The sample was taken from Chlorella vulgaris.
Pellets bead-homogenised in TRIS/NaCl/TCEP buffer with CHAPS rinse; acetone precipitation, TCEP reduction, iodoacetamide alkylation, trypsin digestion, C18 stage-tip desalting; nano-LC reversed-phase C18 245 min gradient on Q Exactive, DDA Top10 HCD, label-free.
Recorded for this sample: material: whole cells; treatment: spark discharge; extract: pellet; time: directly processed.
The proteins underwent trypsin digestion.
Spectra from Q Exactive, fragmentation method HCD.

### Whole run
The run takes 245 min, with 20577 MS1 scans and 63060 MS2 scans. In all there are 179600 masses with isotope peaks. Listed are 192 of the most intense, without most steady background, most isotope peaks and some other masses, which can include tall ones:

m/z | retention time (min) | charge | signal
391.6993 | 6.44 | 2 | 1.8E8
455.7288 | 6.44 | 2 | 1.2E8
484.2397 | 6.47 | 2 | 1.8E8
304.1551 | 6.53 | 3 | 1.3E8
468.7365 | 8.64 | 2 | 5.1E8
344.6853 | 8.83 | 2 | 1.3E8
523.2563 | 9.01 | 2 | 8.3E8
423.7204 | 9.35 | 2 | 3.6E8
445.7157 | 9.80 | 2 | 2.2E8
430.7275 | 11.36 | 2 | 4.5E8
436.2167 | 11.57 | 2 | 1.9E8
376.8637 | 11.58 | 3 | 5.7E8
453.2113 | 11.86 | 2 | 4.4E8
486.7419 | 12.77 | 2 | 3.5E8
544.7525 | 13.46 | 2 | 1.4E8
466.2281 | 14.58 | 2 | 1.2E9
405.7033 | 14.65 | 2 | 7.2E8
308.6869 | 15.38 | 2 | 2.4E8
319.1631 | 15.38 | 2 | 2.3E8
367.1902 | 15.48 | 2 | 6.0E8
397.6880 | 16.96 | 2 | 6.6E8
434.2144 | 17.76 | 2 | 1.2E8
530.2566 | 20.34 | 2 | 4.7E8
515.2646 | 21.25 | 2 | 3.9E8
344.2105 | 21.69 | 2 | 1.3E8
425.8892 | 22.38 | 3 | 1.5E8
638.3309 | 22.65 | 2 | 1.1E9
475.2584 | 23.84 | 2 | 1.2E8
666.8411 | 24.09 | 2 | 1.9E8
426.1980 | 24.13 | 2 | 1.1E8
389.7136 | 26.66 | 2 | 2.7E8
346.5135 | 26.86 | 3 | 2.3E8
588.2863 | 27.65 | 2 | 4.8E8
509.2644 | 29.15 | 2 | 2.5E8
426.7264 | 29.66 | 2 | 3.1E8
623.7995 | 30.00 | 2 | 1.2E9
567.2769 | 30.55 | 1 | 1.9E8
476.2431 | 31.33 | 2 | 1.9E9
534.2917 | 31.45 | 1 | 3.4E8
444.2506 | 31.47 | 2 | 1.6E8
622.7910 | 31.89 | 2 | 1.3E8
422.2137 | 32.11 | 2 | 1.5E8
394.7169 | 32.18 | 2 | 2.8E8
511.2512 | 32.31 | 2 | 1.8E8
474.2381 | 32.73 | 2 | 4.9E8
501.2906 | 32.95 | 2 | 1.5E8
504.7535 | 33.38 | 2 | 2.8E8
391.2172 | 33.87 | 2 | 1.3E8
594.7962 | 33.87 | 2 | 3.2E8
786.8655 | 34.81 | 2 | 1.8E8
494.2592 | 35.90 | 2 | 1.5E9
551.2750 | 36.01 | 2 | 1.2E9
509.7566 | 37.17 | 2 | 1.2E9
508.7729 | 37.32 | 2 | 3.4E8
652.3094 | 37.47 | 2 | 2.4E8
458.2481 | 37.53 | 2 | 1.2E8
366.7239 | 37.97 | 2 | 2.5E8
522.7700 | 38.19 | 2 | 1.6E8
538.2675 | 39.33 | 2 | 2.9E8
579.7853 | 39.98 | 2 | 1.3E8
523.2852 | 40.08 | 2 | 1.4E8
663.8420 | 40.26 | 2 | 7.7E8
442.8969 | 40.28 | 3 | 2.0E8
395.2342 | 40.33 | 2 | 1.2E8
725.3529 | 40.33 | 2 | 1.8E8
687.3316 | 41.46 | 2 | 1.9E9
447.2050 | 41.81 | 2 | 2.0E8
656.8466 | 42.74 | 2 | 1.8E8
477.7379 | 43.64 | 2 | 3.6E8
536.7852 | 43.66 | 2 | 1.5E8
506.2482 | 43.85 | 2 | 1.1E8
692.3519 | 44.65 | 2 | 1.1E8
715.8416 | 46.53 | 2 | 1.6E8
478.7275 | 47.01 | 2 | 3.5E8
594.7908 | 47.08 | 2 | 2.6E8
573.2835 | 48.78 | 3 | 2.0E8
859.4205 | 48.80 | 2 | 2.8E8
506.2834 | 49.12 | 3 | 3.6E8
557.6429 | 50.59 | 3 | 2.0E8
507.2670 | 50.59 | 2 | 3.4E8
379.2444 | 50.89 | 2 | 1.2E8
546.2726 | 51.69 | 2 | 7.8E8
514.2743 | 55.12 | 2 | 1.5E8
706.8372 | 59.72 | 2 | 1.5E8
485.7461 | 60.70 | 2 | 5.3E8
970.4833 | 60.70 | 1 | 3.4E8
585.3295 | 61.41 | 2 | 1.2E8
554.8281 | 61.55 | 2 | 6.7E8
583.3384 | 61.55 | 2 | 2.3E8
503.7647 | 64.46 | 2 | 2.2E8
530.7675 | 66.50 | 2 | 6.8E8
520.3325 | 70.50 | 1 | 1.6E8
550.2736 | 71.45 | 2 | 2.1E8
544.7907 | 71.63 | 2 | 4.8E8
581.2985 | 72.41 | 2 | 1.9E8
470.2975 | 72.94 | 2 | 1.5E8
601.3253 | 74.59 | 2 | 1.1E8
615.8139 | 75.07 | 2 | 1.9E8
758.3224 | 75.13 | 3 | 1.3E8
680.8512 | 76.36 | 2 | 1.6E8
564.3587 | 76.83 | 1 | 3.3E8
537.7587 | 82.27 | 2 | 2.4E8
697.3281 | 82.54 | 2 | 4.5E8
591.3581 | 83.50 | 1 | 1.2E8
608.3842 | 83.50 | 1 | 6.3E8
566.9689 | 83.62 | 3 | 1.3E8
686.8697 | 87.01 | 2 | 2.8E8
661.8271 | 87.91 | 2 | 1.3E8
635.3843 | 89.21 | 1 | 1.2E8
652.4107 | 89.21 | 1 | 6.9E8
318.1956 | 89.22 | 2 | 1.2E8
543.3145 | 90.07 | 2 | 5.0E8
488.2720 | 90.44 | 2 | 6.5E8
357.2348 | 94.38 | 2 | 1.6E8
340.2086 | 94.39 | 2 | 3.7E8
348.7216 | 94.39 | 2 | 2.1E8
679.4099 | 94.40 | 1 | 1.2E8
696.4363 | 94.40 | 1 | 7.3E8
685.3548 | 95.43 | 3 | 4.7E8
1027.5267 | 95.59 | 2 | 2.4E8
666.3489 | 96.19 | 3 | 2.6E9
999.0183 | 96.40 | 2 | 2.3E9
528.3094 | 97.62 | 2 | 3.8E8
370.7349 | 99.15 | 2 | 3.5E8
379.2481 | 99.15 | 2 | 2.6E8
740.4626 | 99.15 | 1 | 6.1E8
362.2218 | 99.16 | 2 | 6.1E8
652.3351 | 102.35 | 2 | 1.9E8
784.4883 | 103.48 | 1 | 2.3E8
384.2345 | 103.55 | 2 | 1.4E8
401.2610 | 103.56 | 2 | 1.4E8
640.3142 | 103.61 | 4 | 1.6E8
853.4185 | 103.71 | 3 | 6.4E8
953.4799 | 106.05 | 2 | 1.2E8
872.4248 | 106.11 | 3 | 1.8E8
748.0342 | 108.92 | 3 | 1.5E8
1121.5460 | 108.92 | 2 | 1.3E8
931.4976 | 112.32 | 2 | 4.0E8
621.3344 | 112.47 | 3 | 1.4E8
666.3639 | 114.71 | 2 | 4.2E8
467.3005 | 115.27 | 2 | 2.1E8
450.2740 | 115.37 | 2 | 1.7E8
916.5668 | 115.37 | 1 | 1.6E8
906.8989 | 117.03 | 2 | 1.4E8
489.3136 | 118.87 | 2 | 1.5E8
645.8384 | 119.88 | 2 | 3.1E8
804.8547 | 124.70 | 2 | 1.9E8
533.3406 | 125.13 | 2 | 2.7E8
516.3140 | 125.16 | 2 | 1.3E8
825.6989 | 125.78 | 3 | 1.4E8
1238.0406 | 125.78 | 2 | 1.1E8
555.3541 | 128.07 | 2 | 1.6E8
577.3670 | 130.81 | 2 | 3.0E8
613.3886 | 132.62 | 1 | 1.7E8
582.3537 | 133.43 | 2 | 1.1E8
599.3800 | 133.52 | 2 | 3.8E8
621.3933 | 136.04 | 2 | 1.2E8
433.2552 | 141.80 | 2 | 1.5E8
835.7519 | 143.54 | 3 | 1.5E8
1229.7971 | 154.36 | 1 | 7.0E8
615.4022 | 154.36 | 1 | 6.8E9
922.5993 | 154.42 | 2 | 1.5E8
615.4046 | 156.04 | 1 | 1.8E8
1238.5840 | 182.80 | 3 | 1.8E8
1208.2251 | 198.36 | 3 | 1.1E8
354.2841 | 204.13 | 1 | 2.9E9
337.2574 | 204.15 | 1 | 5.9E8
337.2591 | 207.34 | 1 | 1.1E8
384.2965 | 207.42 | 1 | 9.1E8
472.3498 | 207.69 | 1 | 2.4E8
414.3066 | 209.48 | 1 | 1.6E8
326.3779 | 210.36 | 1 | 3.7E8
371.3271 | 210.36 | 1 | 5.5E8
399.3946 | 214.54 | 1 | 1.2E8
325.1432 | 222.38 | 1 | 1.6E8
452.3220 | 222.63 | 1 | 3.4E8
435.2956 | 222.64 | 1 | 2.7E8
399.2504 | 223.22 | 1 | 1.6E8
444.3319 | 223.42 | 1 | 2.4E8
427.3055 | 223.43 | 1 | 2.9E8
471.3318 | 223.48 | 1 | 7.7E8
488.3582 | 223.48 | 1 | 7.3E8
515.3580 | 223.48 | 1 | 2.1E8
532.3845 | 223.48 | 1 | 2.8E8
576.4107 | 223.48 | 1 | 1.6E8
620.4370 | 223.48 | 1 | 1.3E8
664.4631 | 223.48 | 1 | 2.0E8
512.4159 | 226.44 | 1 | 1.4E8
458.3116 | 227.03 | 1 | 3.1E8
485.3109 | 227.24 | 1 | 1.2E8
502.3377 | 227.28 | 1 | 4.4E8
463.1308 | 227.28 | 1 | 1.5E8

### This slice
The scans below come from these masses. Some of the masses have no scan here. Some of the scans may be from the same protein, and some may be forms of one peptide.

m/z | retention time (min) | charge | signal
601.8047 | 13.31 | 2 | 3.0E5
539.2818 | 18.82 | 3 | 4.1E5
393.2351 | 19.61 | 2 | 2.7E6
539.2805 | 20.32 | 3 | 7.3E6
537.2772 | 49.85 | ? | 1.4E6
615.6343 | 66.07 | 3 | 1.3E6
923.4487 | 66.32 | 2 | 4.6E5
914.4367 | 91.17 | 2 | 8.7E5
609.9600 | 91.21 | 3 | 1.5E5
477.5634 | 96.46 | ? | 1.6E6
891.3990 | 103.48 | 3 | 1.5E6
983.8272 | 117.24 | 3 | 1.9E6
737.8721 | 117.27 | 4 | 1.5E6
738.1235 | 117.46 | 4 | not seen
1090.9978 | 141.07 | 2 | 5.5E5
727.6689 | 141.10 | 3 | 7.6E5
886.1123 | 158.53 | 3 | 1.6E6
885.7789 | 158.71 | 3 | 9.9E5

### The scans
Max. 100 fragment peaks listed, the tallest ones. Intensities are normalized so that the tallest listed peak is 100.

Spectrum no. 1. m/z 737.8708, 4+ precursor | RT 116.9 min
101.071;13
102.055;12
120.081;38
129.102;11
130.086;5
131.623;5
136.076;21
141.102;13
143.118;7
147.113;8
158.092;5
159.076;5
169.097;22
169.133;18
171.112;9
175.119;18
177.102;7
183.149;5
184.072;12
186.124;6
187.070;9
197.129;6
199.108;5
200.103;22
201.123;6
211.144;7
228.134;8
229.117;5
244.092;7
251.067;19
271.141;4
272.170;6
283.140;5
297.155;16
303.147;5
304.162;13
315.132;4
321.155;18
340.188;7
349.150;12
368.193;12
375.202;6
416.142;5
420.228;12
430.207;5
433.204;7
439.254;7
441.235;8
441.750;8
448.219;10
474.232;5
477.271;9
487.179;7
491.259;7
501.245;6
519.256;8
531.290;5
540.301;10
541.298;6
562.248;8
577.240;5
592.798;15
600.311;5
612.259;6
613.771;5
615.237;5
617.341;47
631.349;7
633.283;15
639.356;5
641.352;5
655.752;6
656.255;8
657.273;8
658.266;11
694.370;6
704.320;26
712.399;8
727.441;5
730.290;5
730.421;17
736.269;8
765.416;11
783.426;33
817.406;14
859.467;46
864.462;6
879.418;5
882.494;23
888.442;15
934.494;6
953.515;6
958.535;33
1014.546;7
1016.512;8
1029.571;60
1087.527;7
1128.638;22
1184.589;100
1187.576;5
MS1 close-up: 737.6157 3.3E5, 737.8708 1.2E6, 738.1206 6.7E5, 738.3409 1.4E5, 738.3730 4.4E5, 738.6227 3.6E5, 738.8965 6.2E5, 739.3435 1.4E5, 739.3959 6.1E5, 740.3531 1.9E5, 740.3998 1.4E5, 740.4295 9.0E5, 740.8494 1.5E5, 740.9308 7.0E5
Assigned peaks:
y1 +R 175.119
y2 +E 304.162
y3 +E 433.204
y4 +E 562.248
y5 +A 633.283
y6 +A 704.320
y7 +L 817.406
y8 +A 888.442
y11 +PAQ 1184.589
y11 2+ 592.798
b2 +TP 199.108
b4 +LE 441.235
b5 +V 540.301
b6 +T 641.352
b8 +AA 783.426
b9 +V 882.494
y1-NH3 158.092
b8-H2O 765.416
a2 171.112
internal ADG 244.092
internal AQA 271.141
internal PAQ 297.155
internal QAD 315.132
internal PLE 340.188
internal PAQA 368.193
internal DGEN 416.142
internal PLEV 439.254
Imm-Q 101.071
Imm-E 102.055
Candidate: TPLEVTAAVAQADGENPVPAQALAAEEER isolated at M+1 (0.90); or TPLEVTAAVAQADGEN[Deamidated]PVPAQALAAEEER (0.05)
Deamidation and a 13C precursor both add about 1 Da.
Protein: Uncharacterized protein (D9Q98_007998, A0A9D4YTV4)

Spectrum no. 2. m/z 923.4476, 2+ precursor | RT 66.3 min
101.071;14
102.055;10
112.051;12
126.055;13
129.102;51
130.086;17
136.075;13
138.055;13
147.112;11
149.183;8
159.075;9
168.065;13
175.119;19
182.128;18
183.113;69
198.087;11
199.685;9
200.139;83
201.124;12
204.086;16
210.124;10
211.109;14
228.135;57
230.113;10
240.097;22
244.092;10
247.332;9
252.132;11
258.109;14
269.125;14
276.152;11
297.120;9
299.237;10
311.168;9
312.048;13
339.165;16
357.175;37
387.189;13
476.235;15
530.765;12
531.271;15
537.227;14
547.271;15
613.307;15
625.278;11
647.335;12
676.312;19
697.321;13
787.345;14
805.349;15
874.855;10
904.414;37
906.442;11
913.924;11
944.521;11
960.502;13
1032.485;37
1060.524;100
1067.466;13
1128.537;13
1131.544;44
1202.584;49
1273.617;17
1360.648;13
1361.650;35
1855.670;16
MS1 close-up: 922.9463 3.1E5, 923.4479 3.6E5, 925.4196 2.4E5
Assigned peaks:
y1 +K 147.112
y2 +E 276.152
y4 +AE 476.235
y5 +A 547.271
y6 +E 676.312
y7 +E 805.349
y8 +V 904.414
y9 +Q 1032.485
y10 +V 1131.544
y11 +A 1202.584
y12 +A 1273.617
y13 +S 1360.648
b2 +QV 228.135
b3 +E 357.175
y1-H2O 129.102
y1-NH3 130.086
y3-H2O 387.189
y7-H2O 787.345
b2-H2O 210.124
b2-NH3 211.109
b3-H2O 339.165
b6-H2O 625.278
b7-NH3 697.321
a1 101.071
a2 200.139
precursor-H2O 2+ 913.924
internal SA 159.075
internal SAA 230.113
internal EQ-H2O 240.097
internal EQ 258.109
Imm-E 102.055
y13 isotope 1361.650
Candidate: QVEQSAAVQVEEAAEEK isolated at M+1 (0.98)
Protein: Uncharacterized protein (D9Q98_007998, A0A9D4YTV4)

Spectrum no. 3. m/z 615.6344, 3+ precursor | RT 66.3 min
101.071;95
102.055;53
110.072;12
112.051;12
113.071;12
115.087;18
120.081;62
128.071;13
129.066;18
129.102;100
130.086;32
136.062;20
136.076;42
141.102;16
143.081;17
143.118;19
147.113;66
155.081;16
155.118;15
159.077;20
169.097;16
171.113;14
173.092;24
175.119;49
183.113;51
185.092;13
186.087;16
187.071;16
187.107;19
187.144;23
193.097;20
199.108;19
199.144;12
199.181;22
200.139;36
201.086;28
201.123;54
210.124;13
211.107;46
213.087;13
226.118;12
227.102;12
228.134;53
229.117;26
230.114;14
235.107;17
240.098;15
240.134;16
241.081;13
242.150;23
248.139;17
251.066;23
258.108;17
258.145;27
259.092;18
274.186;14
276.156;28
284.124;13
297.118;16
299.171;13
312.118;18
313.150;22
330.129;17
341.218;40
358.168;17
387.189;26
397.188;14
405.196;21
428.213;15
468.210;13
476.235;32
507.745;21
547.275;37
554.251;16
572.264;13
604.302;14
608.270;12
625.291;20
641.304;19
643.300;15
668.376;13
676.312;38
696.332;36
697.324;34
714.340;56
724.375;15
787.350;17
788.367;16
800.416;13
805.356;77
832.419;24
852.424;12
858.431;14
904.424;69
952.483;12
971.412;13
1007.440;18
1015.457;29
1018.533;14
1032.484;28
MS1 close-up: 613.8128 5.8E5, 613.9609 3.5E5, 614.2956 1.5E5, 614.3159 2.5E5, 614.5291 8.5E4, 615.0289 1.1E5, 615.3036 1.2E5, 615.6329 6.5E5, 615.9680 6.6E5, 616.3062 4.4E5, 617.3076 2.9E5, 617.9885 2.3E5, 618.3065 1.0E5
Assigned peaks:
y1 +K 147.113
y2 +E 276.156
y3 +E 405.196
y4 +A 476.235
y5 +A 547.275
y6 +E 676.312
y7 +E 805.356
y8 +V 904.424
y9 +Q 1032.484
b2 +QV 228.134
b5 +EQS 572.264
b6 +A 643.300
b7 +A 714.340
y1-H2O 129.102
y1-NH3 130.086
y2-H2O 258.145
y3-H2O 387.189
y7-H2O 787.350
y9-NH3 1015.457
y9-H2O 2+ 507.745
b2-H2O 210.124
b2-NH3 211.107
b4-NH3 468.210
b5-H2O 554.251
b6-H2O 625.291
b7-H2O 696.332
b7-NH3 697.324
a1 101.071
a2 200.139
internal SAA 230.114
internal AAV 242.150
internal AVQ 299.171
internal EEA-H2O 312.118
internal EEA 330.129
internal QSAA 358.168
Imm-E 102.055
Candidate: QVEQSAAVQVEEAAEEK (0.99)
Protein: Uncharacterized protein (D9Q98_007998, A0A9D4YTV4)

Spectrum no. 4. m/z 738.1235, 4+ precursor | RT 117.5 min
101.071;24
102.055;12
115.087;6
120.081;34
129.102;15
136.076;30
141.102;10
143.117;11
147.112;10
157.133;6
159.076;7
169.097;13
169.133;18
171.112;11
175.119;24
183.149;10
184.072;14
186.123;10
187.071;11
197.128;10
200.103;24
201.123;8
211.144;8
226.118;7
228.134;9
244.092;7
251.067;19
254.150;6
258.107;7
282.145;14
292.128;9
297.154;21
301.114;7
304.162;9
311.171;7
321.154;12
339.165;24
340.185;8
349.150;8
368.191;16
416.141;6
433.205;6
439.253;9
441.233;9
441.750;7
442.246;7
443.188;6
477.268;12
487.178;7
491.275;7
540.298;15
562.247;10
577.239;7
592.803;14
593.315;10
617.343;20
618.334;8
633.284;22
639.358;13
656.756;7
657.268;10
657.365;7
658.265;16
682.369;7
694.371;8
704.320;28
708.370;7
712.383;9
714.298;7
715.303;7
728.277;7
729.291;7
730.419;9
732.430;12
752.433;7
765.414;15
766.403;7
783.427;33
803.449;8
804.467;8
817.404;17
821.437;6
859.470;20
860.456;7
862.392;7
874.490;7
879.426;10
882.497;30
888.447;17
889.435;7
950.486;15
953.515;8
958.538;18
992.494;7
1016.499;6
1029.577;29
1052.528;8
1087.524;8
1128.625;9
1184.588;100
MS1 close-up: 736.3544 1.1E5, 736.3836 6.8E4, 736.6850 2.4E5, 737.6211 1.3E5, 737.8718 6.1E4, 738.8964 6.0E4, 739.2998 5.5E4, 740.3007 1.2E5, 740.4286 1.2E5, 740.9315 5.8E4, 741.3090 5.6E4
Assigned peaks:
y1 +R 175.119
y2 +E 304.162
y3 +E 433.205
y4 +E 562.247
y5 +A 633.284
y6 +A 704.320
y7 +L 817.404
y8 +A 888.447
y9 +Q 1016.499
y10 +A 1087.524
y11 +P 1184.588
y11 2+ 592.803
b4 441.233
b5 +V 540.298
b7 +TA 712.383
b8 +A 783.427
b9 +V 882.497
b10 +A 953.515
b7-H2O 694.371
b8-H2O 765.414
a2 171.112
internal ADG 244.092
internal PAQ 297.154
internal GEN 301.114
internal NPV 311.171
internal PLE 340.185
internal PAQA 368.191
internal DGEN 416.141
internal PLEV 439.253
Imm-Q 101.071
Imm-E 102.055
Candidate: TPLEVTAAVAQADGENPVPAQALAAEEER isolated at M+2 (0.98)
Protein: Uncharacterized protein (D9Q98_007998, A0A9D4YTV4)

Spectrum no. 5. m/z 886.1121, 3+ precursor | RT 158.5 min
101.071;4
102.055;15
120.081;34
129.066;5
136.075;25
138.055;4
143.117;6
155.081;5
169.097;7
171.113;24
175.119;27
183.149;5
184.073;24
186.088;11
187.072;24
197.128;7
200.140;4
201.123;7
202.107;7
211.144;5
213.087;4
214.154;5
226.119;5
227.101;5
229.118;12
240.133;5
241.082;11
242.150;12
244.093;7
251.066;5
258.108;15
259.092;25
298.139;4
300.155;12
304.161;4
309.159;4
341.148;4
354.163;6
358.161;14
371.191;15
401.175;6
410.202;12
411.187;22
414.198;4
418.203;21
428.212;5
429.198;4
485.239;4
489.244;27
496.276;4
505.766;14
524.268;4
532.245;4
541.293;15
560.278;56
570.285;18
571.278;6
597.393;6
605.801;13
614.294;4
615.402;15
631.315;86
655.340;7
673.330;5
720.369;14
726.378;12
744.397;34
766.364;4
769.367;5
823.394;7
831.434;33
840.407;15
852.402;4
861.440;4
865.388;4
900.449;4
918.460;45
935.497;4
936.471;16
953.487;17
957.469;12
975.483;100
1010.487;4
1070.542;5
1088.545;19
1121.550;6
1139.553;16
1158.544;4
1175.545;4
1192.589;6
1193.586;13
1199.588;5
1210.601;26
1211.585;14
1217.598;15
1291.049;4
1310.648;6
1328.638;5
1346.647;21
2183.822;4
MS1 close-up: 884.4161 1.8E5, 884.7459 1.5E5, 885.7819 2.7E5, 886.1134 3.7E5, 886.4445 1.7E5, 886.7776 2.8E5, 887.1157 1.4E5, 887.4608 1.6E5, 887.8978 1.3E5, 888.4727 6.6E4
Assigned peaks:
y1 +R 175.119
y2 +E 304.161
y3 +N 418.203
y4 +A 489.244
y5 +A 560.278
y6 +A 631.315
y7 +I 744.397
y8 +S 831.434
y9 +S 918.460
y10 +G 975.483
y12 +EL 1217.598
y13 +E 1346.647
y16 2+ +EAV 823.394
b2 +QL 242.150
b3 +E 371.191
b4 +G 428.212
b5 +L 541.293
b7 +GQ 726.378
b8 +N 840.407
b9 +L 953.487
b11 +GE 1139.553
b12 +A 1210.601
y3-NH3 401.175
y6-NH3 614.294
y9-H2O 900.449
y10-H2O 957.469
y11-H2O 1070.542
y12-H2O 1199.588
y13-H2O 1328.638
b3-NH3 354.163
b4-H2O 410.202
b4-NH3 411.187
b5-NH3 524.268
b9-H2O 935.497
b9-NH3 936.471
b11-H2O 1121.550
b12-H2O 1192.589
b12-NH3 1193.586
a1 101.071
a2 214.154
internal GL-CO 143.117
internal GL 171.113
internal GQ 186.088
internal EG 187.072
internal SI 201.123
internal VE 229.118
internal EE-H2O 241.082
internal NE 244.093
internal GEA 258.108
internal EE 259.092
internal LEG 300.155
internal VEE 358.161
internal NLGE 414.198
internal EAVE 429.198
Imm-E 102.055
Candidate: QLEGLGQNLGEAVEELGSSIAAANER isolated at M+1 (0.99)
Protein: Uncharacterized protein (D9Q98_007998, A0A9D4YTV4)

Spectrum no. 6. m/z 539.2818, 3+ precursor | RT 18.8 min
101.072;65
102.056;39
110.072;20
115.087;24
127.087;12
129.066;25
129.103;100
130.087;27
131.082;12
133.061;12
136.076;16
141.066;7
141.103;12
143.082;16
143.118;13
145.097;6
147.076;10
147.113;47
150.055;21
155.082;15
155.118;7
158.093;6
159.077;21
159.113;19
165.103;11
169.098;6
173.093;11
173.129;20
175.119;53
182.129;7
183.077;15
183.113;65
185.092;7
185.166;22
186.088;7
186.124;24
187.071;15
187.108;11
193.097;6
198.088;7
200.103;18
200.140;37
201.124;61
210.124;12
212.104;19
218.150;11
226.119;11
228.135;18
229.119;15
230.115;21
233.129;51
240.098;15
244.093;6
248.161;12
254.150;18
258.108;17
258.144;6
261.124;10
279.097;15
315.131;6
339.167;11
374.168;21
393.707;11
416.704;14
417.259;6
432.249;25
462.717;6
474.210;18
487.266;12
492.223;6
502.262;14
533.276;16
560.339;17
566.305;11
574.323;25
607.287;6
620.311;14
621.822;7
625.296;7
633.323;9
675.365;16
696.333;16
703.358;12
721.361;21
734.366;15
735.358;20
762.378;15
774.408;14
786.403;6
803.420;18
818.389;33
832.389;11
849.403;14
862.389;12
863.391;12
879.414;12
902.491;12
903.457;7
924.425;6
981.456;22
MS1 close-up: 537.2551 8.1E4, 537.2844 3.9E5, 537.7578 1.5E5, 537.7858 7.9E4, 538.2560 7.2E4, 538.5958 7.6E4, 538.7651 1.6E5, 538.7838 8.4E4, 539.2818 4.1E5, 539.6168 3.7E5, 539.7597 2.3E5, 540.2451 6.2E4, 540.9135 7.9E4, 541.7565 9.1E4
Assigned peaks:
y1 +K 147.113
y2 +T 248.161
y4 +PS 432.249
y5 +K 560.339
y6 +D 675.365
y7 +Q 803.420
y8 +V 902.491
y9 2+ +A 487.266
y11 2+ +SA 566.305
b2 +QV 228.135
b14 2+ 735.358
y1-H2O 129.103
y1-NH3 130.087
y7-NH3 786.403
y7-NH3 2+ 393.707
y12-NH3 2+ 621.822
b2-H2O 210.124
b3-H2O 339.167
b6-H2O 625.296
b7-H2O 696.333
b9-NH3 924.425
a1 101.072
a2 200.140
precursor-H2O 3+ 533.276
internal SAA-H2O 212.104
internal SAA 230.115
Imm-E 102.056
Candidate: QVEQSAAVQDKPSTK (0.99)
Protein: Uncharacterized protein (D9Q98_007998, A0A9D4YTV4)

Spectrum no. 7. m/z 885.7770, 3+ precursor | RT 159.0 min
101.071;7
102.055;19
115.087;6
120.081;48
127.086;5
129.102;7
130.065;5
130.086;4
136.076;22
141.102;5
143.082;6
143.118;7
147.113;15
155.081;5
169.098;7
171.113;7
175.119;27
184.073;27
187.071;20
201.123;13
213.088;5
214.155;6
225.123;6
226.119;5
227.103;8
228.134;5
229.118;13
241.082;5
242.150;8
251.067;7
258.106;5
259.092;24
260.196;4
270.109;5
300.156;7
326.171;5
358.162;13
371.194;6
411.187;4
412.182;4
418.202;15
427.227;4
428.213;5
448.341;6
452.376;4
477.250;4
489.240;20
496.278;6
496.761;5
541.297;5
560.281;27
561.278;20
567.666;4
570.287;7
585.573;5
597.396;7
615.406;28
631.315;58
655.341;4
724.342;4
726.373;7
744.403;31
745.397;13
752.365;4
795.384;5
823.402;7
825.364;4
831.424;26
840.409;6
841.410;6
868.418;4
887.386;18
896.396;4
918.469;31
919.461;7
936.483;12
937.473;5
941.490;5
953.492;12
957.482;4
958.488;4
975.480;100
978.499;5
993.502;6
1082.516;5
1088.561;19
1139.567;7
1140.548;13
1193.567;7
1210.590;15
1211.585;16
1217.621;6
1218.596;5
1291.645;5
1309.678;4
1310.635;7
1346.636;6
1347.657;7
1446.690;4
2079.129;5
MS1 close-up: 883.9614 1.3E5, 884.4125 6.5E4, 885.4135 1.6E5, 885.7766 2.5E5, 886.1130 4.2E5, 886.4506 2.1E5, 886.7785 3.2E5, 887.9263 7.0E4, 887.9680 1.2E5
Assigned peaks:
y1 +R 175.119
y3 +NE 418.202
y4 +A 489.240
y5 +A 560.281
y6 +A 631.315
y7 +I 744.403
y8 +S 831.424
y9 +S 918.469
y10 +G 975.480
y11 +L 1088.561
y12 +E 1217.621
y13 +E 1346.636
y16 2+ +EAV 823.402
b2 +QL 242.150
b3 +E 371.194
b4 +G 428.213
b5 +L 541.297
b7 +GQ 726.373
b8 +N 840.409
b9 +L 953.492
b11 +GE 1139.567
b12 +A 1210.590
b13 +V 1309.678
y10-H2O 957.482
b2-NH3 225.123
b4-NH3 411.187
b9-NH3 936.483
b10-NH3 993.502
b12-NH3 1193.567
b13-H2O 1291.645
a1 101.071
a2 214.155
internal AA-CO 115.087
internal AA 143.082
internal GL-CO 143.118
internal GL 171.113
internal EG 187.071
internal SI 201.123
internal NL 228.134
internal VE 229.118
internal EE-H2O 241.082
internal GEA 258.106
internal EE 259.092
internal LEG 300.156
internal VEE 358.162
Imm-E 102.055
b8 isotope 841.410
y10-H2O isotope 958.488
b12 isotope 1211.585
Candidate: QLEGLGQNLGEAVEELGSSIAAANER (0.99)
Protein: Uncharacterized protein (D9Q98_007998, A0A9D4YTV4)

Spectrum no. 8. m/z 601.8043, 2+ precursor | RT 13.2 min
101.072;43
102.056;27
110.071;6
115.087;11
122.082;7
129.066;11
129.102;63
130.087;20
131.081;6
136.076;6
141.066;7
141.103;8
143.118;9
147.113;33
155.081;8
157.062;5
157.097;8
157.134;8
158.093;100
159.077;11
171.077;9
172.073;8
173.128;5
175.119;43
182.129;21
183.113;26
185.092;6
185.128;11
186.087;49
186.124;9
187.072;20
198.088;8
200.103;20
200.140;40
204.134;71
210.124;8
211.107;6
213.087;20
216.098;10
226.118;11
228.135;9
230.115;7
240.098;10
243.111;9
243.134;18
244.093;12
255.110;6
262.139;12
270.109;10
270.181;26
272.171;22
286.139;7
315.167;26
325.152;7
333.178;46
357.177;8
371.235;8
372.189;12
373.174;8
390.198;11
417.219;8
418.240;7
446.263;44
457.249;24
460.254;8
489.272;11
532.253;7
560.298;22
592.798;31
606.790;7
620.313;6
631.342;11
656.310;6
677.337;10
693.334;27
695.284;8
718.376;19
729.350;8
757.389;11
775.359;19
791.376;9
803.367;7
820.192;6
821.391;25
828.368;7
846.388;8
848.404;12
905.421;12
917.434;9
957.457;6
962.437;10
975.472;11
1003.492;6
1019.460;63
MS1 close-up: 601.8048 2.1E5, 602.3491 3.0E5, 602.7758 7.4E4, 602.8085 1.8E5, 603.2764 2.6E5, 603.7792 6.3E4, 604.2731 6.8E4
Relative to scan 6, this peptide measures about 413.23 Da lighter. The peaks in common include that scan's b2 and y1. Shifted by that mass: scan 6's y6 to 262.139 (y2 here), y7 to 390.198 (y3 here), y8 to 489.272 (y4 here).
Assigned peaks:
y1 +K 147.113
y2 +D 262.139
y3 +Q 390.198
y4 +V 489.272
y5 +A 560.298
y6 +A 631.342
y7 +S 718.376
y9 +EQ 975.472
b2 +QV 228.135
b3 +E 357.177
y1-H2O 129.102
y1-NH3 130.087
y3-H2O 372.189
y3-NH3 373.174
y9-H2O 957.457
b2-H2O 210.124
b2-NH3 211.107
a1 101.072
a2 200.140
precursor-H2O 2+ 592.798
internal SAA 230.115
Imm-E 102.056
Candidate: QVEQSAAVQDK (0.99)
Protein: Uncharacterized protein (D9Q98_007998, A0A9D4YTV4)

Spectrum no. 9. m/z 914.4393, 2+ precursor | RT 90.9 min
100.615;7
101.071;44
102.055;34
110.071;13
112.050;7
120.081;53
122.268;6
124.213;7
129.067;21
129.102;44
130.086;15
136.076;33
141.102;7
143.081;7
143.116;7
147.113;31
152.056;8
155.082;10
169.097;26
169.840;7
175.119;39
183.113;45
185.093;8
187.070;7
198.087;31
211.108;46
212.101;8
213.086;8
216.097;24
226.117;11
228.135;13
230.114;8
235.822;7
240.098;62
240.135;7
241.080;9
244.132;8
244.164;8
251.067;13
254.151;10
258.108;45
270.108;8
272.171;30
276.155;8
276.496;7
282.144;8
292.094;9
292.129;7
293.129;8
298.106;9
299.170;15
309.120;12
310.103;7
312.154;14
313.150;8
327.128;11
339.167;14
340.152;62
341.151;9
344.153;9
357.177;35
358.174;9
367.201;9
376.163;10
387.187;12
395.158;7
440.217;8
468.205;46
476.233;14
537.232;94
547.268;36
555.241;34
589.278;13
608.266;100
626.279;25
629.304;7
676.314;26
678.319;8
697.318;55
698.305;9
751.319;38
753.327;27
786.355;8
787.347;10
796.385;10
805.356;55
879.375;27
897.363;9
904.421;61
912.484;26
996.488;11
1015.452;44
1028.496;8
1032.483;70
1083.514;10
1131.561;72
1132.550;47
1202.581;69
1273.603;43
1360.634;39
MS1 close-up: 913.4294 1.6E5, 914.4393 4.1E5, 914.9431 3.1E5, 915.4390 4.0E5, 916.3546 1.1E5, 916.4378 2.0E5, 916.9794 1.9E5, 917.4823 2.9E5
Compared with scan 3, the neutral mass is about 17.02 Da lighter. Shared peaks include scan 3's y1, y2, y4, y5, y6, y7, y8 and y9. Shifted by that mass: that scan's b5 to 555.241, b6 to 626.279, b7 to 697.318.
Assigned peaks:
y1 +K 147.113
y2 +E 276.155
y4 +AE 476.233
y5 +A 547.268
y6 +E 676.314
y7 +E 805.356
y8 +V 904.421
y9 +Q 1032.483
y10 +V 1131.561
y11 +A 1202.581
y12 +A 1273.603
y13 +S 1360.634
b2 +[Gln->pyro-Glu]-QV 211.108
b3 +E 340.152
b4 +Q 468.205
b5 +S 555.241
b6 +A 626.279
b7 +A 697.318
b8 +V 796.385
y1-H2O 129.102
y1-NH3 130.086
y3-H2O 387.187
y7-H2O 787.347
y9-NH3 1015.452
b5-H2O 537.232
b6-H2O 608.266
a2 183.113
a3 312.154
a4 440.217
internal AA 143.081
internal QS-H2O 198.087
internal SAA-H2O 212.101
internal QS 216.097
internal VQ 228.135
internal SAA 230.114
internal EQ-H2O 240.098
internal EQ 258.108
internal AVQ 299.170
internal VEQ-H2O 339.167
internal VEQ 357.177
internal QSAA 358.174
Imm-Q 101.071
Imm-E 102.055
Candidate: [Gln->pyro-Glu]-QVEQSAAVQVEEAAEEK (0.90)
Protein: Uncharacterized protein (D9Q98_007998, A0A9D4YTV4)

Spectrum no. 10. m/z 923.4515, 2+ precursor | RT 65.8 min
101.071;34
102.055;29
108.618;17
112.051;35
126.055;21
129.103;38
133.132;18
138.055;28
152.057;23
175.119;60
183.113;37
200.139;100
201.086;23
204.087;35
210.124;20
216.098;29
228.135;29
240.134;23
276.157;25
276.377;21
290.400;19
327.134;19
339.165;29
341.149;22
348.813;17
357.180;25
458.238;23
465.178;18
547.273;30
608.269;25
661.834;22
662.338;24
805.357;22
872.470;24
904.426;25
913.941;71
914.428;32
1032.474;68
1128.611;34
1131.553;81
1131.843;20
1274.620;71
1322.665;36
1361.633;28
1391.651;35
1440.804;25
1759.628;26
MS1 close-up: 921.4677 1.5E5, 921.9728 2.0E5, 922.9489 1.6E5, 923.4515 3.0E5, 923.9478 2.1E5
Assigned peaks:
y2 +EK 276.157
y5 +AAE 547.273
y7 +EE 805.357
y8 +V 904.426
y9 +Q 1032.474
y10 +V 1131.553
b2 +QV 228.135
b3 +E 357.180
y1-H2O 129.103
b2-H2O 210.124
b3-H2O 339.165
a1 101.071
a2 200.139
precursor-H2O 2+ 913.941
precursor-NH3 2+ 914.428
Imm-E 102.055
Candidate: QVEQSAAVQVEEAAEEK isolated at M+1 (0.99)
Protein: Uncharacterized protein (D9Q98_007998, A0A9D4YTV4)

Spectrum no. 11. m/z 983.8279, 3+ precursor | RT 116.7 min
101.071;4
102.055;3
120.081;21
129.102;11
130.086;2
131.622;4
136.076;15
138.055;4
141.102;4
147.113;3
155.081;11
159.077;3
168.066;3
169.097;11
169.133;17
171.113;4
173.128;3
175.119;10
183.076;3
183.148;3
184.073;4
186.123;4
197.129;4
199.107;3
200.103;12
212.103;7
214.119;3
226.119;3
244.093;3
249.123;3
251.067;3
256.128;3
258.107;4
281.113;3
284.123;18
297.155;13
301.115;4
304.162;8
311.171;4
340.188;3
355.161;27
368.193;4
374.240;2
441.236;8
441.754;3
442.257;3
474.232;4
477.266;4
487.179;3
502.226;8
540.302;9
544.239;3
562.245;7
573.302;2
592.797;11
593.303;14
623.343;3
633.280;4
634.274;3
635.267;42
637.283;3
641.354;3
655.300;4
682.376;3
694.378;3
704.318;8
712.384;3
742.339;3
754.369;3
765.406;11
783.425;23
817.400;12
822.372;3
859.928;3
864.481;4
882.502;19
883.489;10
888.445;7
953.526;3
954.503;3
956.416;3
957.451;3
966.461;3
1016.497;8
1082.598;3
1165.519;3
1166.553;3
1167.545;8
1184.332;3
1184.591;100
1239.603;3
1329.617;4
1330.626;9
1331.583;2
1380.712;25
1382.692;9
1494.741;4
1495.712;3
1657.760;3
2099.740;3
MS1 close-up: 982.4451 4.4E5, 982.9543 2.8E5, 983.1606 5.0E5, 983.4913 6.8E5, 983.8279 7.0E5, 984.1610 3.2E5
Assigned peaks:
y1 +R 175.119
y2 +E 304.162
y4 +EE 562.245
y5 +A 633.280
y6 +A 704.318
y7 +L 817.400
y8 +A 888.445
y9 +Q 1016.497
y11 +PA 1184.591
y11 2+ 592.797
y13 +PV 1380.712
y14 +N 1494.741
b2 +TP 199.107
b4 +LE 441.236
b5 +V 540.302
b6 +T 641.354
b7 +A 712.384
b8 +A 783.425
b9 +V 882.502
b10 +A 953.526
y4-H2O 544.239
y11-NH3 1167.545
b6-H2O 623.343
b7-H2O 694.378
b8-H2O 765.406
b9-H2O 864.481
a2 171.113
internal PA-CO 141.102
internal PA 169.097
internal PV-CO 169.133
internal PV 197.129
internal AQ 200.103
internal NP 212.103
internal EN 244.093
internal PAQ 297.155
internal GEN 301.115
internal NPV 311.171
internal PLE 340.188
internal PAQA 368.193
Imm-Q 101.071
Imm-E 102.055
y11 2+ isotope 593.303
Candidate: TPLEVTAAVAQADGENPVPAQALAAEEER isolated at M+2 (0.98)
Protein: Uncharacterized protein (D9Q98_007998, A0A9D4YTV4)

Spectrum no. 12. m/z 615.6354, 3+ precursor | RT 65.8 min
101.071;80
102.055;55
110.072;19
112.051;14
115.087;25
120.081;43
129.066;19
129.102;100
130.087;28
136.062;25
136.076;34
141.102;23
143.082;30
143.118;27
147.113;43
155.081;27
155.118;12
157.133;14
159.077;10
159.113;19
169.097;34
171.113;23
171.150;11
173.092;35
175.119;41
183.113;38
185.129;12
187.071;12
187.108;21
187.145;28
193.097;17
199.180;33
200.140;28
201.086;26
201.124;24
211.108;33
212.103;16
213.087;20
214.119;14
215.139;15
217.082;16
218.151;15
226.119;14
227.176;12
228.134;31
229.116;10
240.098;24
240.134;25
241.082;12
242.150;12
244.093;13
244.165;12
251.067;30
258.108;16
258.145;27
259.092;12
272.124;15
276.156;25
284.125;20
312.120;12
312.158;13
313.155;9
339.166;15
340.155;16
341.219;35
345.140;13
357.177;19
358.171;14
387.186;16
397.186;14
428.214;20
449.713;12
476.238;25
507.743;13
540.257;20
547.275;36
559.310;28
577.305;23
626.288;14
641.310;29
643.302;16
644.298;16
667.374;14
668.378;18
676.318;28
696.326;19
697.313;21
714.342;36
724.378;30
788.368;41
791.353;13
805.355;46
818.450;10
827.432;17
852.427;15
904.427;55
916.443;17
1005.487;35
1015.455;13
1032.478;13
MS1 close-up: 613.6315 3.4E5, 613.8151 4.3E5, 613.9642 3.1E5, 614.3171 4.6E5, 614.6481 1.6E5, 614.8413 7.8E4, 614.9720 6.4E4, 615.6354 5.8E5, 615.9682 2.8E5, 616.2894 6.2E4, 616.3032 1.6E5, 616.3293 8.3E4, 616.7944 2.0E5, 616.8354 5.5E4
The same precursor as scan 3. Recurring here: that scan's y1, y2, y4, y5, y6, y7, y8 and y9.
Assigned peaks:
y1 +K 147.113
y2 +E 276.156
y4 +AE 476.238
y5 +A 547.275
y6 +E 676.318
y7 +E 805.355
y8 +V 904.427
y9 +Q 1032.478
b2 +QV 228.134
b3 +E 357.177
b6 +QSA 643.302
b7 +A 714.342
y1-H2O 129.102
y1-NH3 130.087
y2-H2O 258.145
y3-H2O 387.186
y9-NH3 1015.455
y9-H2O 2+ 507.743
b2-NH3 211.108
b3-H2O 339.166
b3-NH3 340.155
b6-NH3 626.288
b7-H2O 696.326
b7-NH3 697.313
a1 101.071
a2 200.140
internal AAV 242.150
internal EAA 272.124
internal EQS 345.140
internal QSAA 358.171
Imm-E 102.055
Candidate: QVEQSAAVQVEEAAEEK (0.99)
Protein: Uncharacterized protein (D9Q98_007998, A0A9D4YTV4)

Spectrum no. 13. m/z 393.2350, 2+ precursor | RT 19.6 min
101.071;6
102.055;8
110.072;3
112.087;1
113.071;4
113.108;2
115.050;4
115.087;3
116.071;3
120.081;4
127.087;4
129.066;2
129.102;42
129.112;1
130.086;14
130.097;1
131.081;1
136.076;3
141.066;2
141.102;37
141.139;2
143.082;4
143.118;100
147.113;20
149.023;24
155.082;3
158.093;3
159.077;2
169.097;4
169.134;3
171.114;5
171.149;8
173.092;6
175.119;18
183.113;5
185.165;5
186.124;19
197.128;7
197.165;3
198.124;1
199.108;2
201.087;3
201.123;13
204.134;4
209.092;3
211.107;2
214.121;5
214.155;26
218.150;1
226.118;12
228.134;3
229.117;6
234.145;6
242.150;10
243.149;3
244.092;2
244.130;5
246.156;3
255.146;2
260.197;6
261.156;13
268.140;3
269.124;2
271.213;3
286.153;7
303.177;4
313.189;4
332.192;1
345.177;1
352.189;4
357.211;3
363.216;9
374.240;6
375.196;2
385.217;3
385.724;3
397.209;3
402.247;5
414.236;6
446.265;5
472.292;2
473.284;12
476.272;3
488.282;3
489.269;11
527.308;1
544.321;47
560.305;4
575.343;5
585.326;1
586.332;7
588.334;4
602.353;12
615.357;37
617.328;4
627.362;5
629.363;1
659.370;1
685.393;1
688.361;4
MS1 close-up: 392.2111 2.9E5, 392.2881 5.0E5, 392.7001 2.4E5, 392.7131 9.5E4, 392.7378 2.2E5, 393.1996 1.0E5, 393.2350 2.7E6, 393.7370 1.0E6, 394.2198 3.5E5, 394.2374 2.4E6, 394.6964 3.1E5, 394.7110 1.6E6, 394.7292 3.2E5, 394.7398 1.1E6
Assigned peaks:
y1 +R 175.119
y2 +Q 303.177
y3 +V 402.247
y4 +A 473.284
y5 +A 544.321
y6 +A 615.357
b1 +[Carbamidomethyl]-L 171.114
b2 +A 242.150
b3 +A 313.189
y1-NH3 158.093
y2-NH3 286.153
y3-NH3 385.217
a1 143.118
a2 214.155
internal AAA 214.121
Imm-Q 101.071
Imm-R-NH3 112.087
Imm-R 129.112
Candidate: [Carbamidomethyl]-LAAAVQR (0.85)
Protein: Uncharacterized protein (D9Q98_007998, A0A9D4YTV4)

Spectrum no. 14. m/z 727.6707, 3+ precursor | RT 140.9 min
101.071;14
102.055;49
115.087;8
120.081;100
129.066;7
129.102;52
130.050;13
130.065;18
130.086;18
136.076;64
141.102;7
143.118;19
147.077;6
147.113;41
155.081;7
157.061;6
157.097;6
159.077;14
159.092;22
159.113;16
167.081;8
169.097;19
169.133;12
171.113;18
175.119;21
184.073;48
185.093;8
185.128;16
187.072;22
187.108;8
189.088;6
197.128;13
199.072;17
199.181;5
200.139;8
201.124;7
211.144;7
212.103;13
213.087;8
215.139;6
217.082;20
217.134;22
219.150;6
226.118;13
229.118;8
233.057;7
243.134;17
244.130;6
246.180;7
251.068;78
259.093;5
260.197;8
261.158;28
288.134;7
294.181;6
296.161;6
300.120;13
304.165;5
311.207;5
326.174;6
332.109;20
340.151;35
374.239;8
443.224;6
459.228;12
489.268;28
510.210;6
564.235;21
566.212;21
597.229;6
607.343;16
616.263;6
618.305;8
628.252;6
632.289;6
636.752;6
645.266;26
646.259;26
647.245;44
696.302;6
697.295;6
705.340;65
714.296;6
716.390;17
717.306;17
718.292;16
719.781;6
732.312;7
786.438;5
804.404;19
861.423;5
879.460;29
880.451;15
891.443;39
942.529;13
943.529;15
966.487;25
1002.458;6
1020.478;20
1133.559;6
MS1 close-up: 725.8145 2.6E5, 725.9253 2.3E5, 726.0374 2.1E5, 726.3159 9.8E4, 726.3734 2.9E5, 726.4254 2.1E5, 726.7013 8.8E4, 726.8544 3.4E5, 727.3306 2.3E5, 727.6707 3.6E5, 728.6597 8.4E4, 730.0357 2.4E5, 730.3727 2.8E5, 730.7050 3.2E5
Assigned peaks:
y1 +K 147.113
y2 +N 261.158
y3 +L 374.239
y4 +D 489.268
y5 +E 618.305
y6 +S 705.340
y7 +V 804.404
y8 +S 891.443
y9 +E 1020.478
y10 +L 1133.559
b6 732.312
y1-H2O 129.102
y1-NH3 130.086
y2-NH3 244.130
y9-H2O 1002.458
b6-H2O 714.296
a1 102.055
a2 288.134
internal SED 332.109
Imm-W 159.092
Candidate: EWSETVGEELESVSEDLNK isolated at M+1 (0.98)
Protein: Uncharacterized protein (D9Q98_007998, A0A9D4YTV4)

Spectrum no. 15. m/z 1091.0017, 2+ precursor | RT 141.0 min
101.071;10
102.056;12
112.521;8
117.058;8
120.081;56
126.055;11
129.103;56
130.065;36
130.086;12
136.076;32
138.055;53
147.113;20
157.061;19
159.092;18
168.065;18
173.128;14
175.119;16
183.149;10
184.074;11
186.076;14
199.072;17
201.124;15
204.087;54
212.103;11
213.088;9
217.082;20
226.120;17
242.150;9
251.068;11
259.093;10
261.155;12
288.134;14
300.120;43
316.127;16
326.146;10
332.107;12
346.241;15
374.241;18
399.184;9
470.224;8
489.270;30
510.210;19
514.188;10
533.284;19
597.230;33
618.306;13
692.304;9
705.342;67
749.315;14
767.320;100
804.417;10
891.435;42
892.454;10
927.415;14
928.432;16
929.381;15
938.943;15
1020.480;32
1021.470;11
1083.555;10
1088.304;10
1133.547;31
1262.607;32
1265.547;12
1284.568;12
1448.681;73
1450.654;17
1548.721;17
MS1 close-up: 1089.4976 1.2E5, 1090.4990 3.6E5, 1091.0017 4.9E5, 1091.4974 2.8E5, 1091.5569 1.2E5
Assigned peaks:
y1 +K 147.113
y2 +N 261.155
y3 +L 374.241
y4 +D 489.270
y5 +E 618.306
y6 +S 705.342
y7 +V 804.417
y8 +S 891.435
y9 +E 1020.480
y10 +L 1133.547
y11 +E 1262.607
y13 +GE 1448.681
b2 +EW 316.127
y1-H2O 129.103
y1-NH3 130.086
b4-H2O 514.188
a1 102.056
a2 288.134
internal SED 332.107
Imm-W 159.092
Candidate: EWSETVGEELESVSEDLNK isolated at M+1 (0.99)
Protein: Uncharacterized protein (D9Q98_007998, A0A9D4YTV4)

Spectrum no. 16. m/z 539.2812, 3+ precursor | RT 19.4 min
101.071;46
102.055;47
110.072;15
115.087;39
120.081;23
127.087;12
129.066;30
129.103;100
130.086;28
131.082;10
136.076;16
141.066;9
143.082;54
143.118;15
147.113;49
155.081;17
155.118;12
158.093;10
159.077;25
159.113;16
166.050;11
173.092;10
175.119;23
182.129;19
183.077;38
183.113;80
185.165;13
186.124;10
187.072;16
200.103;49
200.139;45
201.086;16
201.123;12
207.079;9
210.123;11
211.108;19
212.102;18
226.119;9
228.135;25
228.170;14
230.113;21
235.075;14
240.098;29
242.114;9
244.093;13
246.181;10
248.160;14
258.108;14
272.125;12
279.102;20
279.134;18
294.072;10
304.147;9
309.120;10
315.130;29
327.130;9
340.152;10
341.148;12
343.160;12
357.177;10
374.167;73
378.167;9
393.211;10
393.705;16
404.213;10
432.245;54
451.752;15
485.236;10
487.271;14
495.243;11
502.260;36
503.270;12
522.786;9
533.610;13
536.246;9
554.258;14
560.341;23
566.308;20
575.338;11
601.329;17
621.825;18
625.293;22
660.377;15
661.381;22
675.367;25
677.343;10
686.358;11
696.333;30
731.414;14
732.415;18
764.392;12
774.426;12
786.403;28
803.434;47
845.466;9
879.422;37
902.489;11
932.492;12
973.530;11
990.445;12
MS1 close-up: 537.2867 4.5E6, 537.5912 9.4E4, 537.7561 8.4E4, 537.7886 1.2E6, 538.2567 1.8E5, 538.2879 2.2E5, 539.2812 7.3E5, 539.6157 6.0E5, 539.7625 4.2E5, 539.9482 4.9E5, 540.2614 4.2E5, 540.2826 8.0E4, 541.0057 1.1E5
The same precursor as scan 6. Shared peaks include scan 6's y2, y4, y5, y6, y7, y8, y9 2+ and y11 2+.
Assigned peaks:
y1 +K 147.113
y2 +T 248.160
y4 +PS 432.245
y5 +K 560.341
y6 +D 675.367
y7 +Q 803.434
y8 +V 902.489
y8 2+ 451.752
y9 +A 973.530
y9 2+ 487.271
y10 2+ +A 522.786
y11 2+ +S 566.308
b2 +QV 228.135
b3 +E 357.177
b4 +Q 485.236
y1-H2O 129.103
y1-NH3 130.086
y7-NH3 786.403
y7-H2O 2+ 393.211
y7-NH3 2+ 393.705
y12-NH3 2+ 621.825
b2-H2O 210.123
b2-NH3 211.108
b3-NH3 340.152
b5-H2O 554.258
b6-H2O 625.293
b7-H2O 696.333
a1 101.071
a2 200.139
precursor-NH3 3+ 533.610
internal SAA-H2O 212.102
internal SAA 230.113
internal VQD 343.160
Imm-E 102.055
Candidate: QVEQSAAVQDKPSTK (0.99)
Protein: Uncharacterized protein (D9Q98_007998, A0A9D4YTV4)

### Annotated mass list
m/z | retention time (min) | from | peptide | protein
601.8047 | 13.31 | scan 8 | QVEQSAAVQDK | Uncharacterized protein (A0A9D4YTV4)
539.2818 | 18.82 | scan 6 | QVEQSAAVQDKPSTK | Uncharacterized protein (A0A9D4YTV4)
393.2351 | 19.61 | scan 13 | [Carbamidomethyl]-LAAAVQR | Uncharacterized protein (A0A9D4YTV4)
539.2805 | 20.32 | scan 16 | QVEQSAAVQDKPSTK | Uncharacterized protein (A0A9D4YTV4)
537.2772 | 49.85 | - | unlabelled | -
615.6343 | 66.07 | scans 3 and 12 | QVEQSAAVQVEEAAEEK | Uncharacterized protein (A0A9D4YTV4)
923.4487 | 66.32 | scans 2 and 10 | QVEQSAAVQVEEAAEEK isolated at M+1 | Uncharacterized protein (A0A9D4YTV4)
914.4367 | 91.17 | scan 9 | [Gln->pyro-Glu]-QVEQSAAVQVEEAAEEK | Uncharacterized protein (A0A9D4YTV4)
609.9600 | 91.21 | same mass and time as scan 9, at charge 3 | [Gln->pyro-Glu]-QVEQSAAVQVEEAAEEK | Uncharacterized protein (A0A9D4YTV4)
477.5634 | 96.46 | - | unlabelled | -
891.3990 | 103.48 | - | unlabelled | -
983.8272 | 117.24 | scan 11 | TPLEVTAAVAQADGENPVPAQALAAEEER isolated at M+2 | Uncharacterized protein (A0A9D4YTV4)
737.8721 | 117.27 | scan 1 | TPLEVTAAVAQADGENPVPAQALAAEEER isolated at M+1 | Uncharacterized protein (A0A9D4YTV4)
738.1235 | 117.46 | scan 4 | TPLEVTAAVAQADGENPVPAQALAAEEER isolated at M+2 | Uncharacterized protein (A0A9D4YTV4)
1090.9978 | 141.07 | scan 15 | EWSETVGEELESVSEDLNK isolated at M+1 | Uncharacterized protein (A0A9D4YTV4)
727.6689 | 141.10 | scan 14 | EWSETVGEELESVSEDLNK isolated at M+1 | Uncharacterized protein (A0A9D4YTV4)
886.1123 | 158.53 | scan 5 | QLEGLGQNLGEAVEELGSSIAAANER isolated at M+1 | Uncharacterized protein (A0A9D4YTV4)
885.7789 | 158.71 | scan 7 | QLEGLGQNLGEAVEELGSSIAAANER | Uncharacterized protein (A0A9D4YTV4)

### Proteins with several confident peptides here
- Scans 1, 2, 3, 4, 5, 6, 7, 8, 9, 10, 11, 12, 13, 14, 15 and 16: 7 peptides of Uncharacterized protein (D9Q98_007998, A0A9D4YTV4). These scans cover residues 49-101, 147-161 and 232-276 of its 745 residues.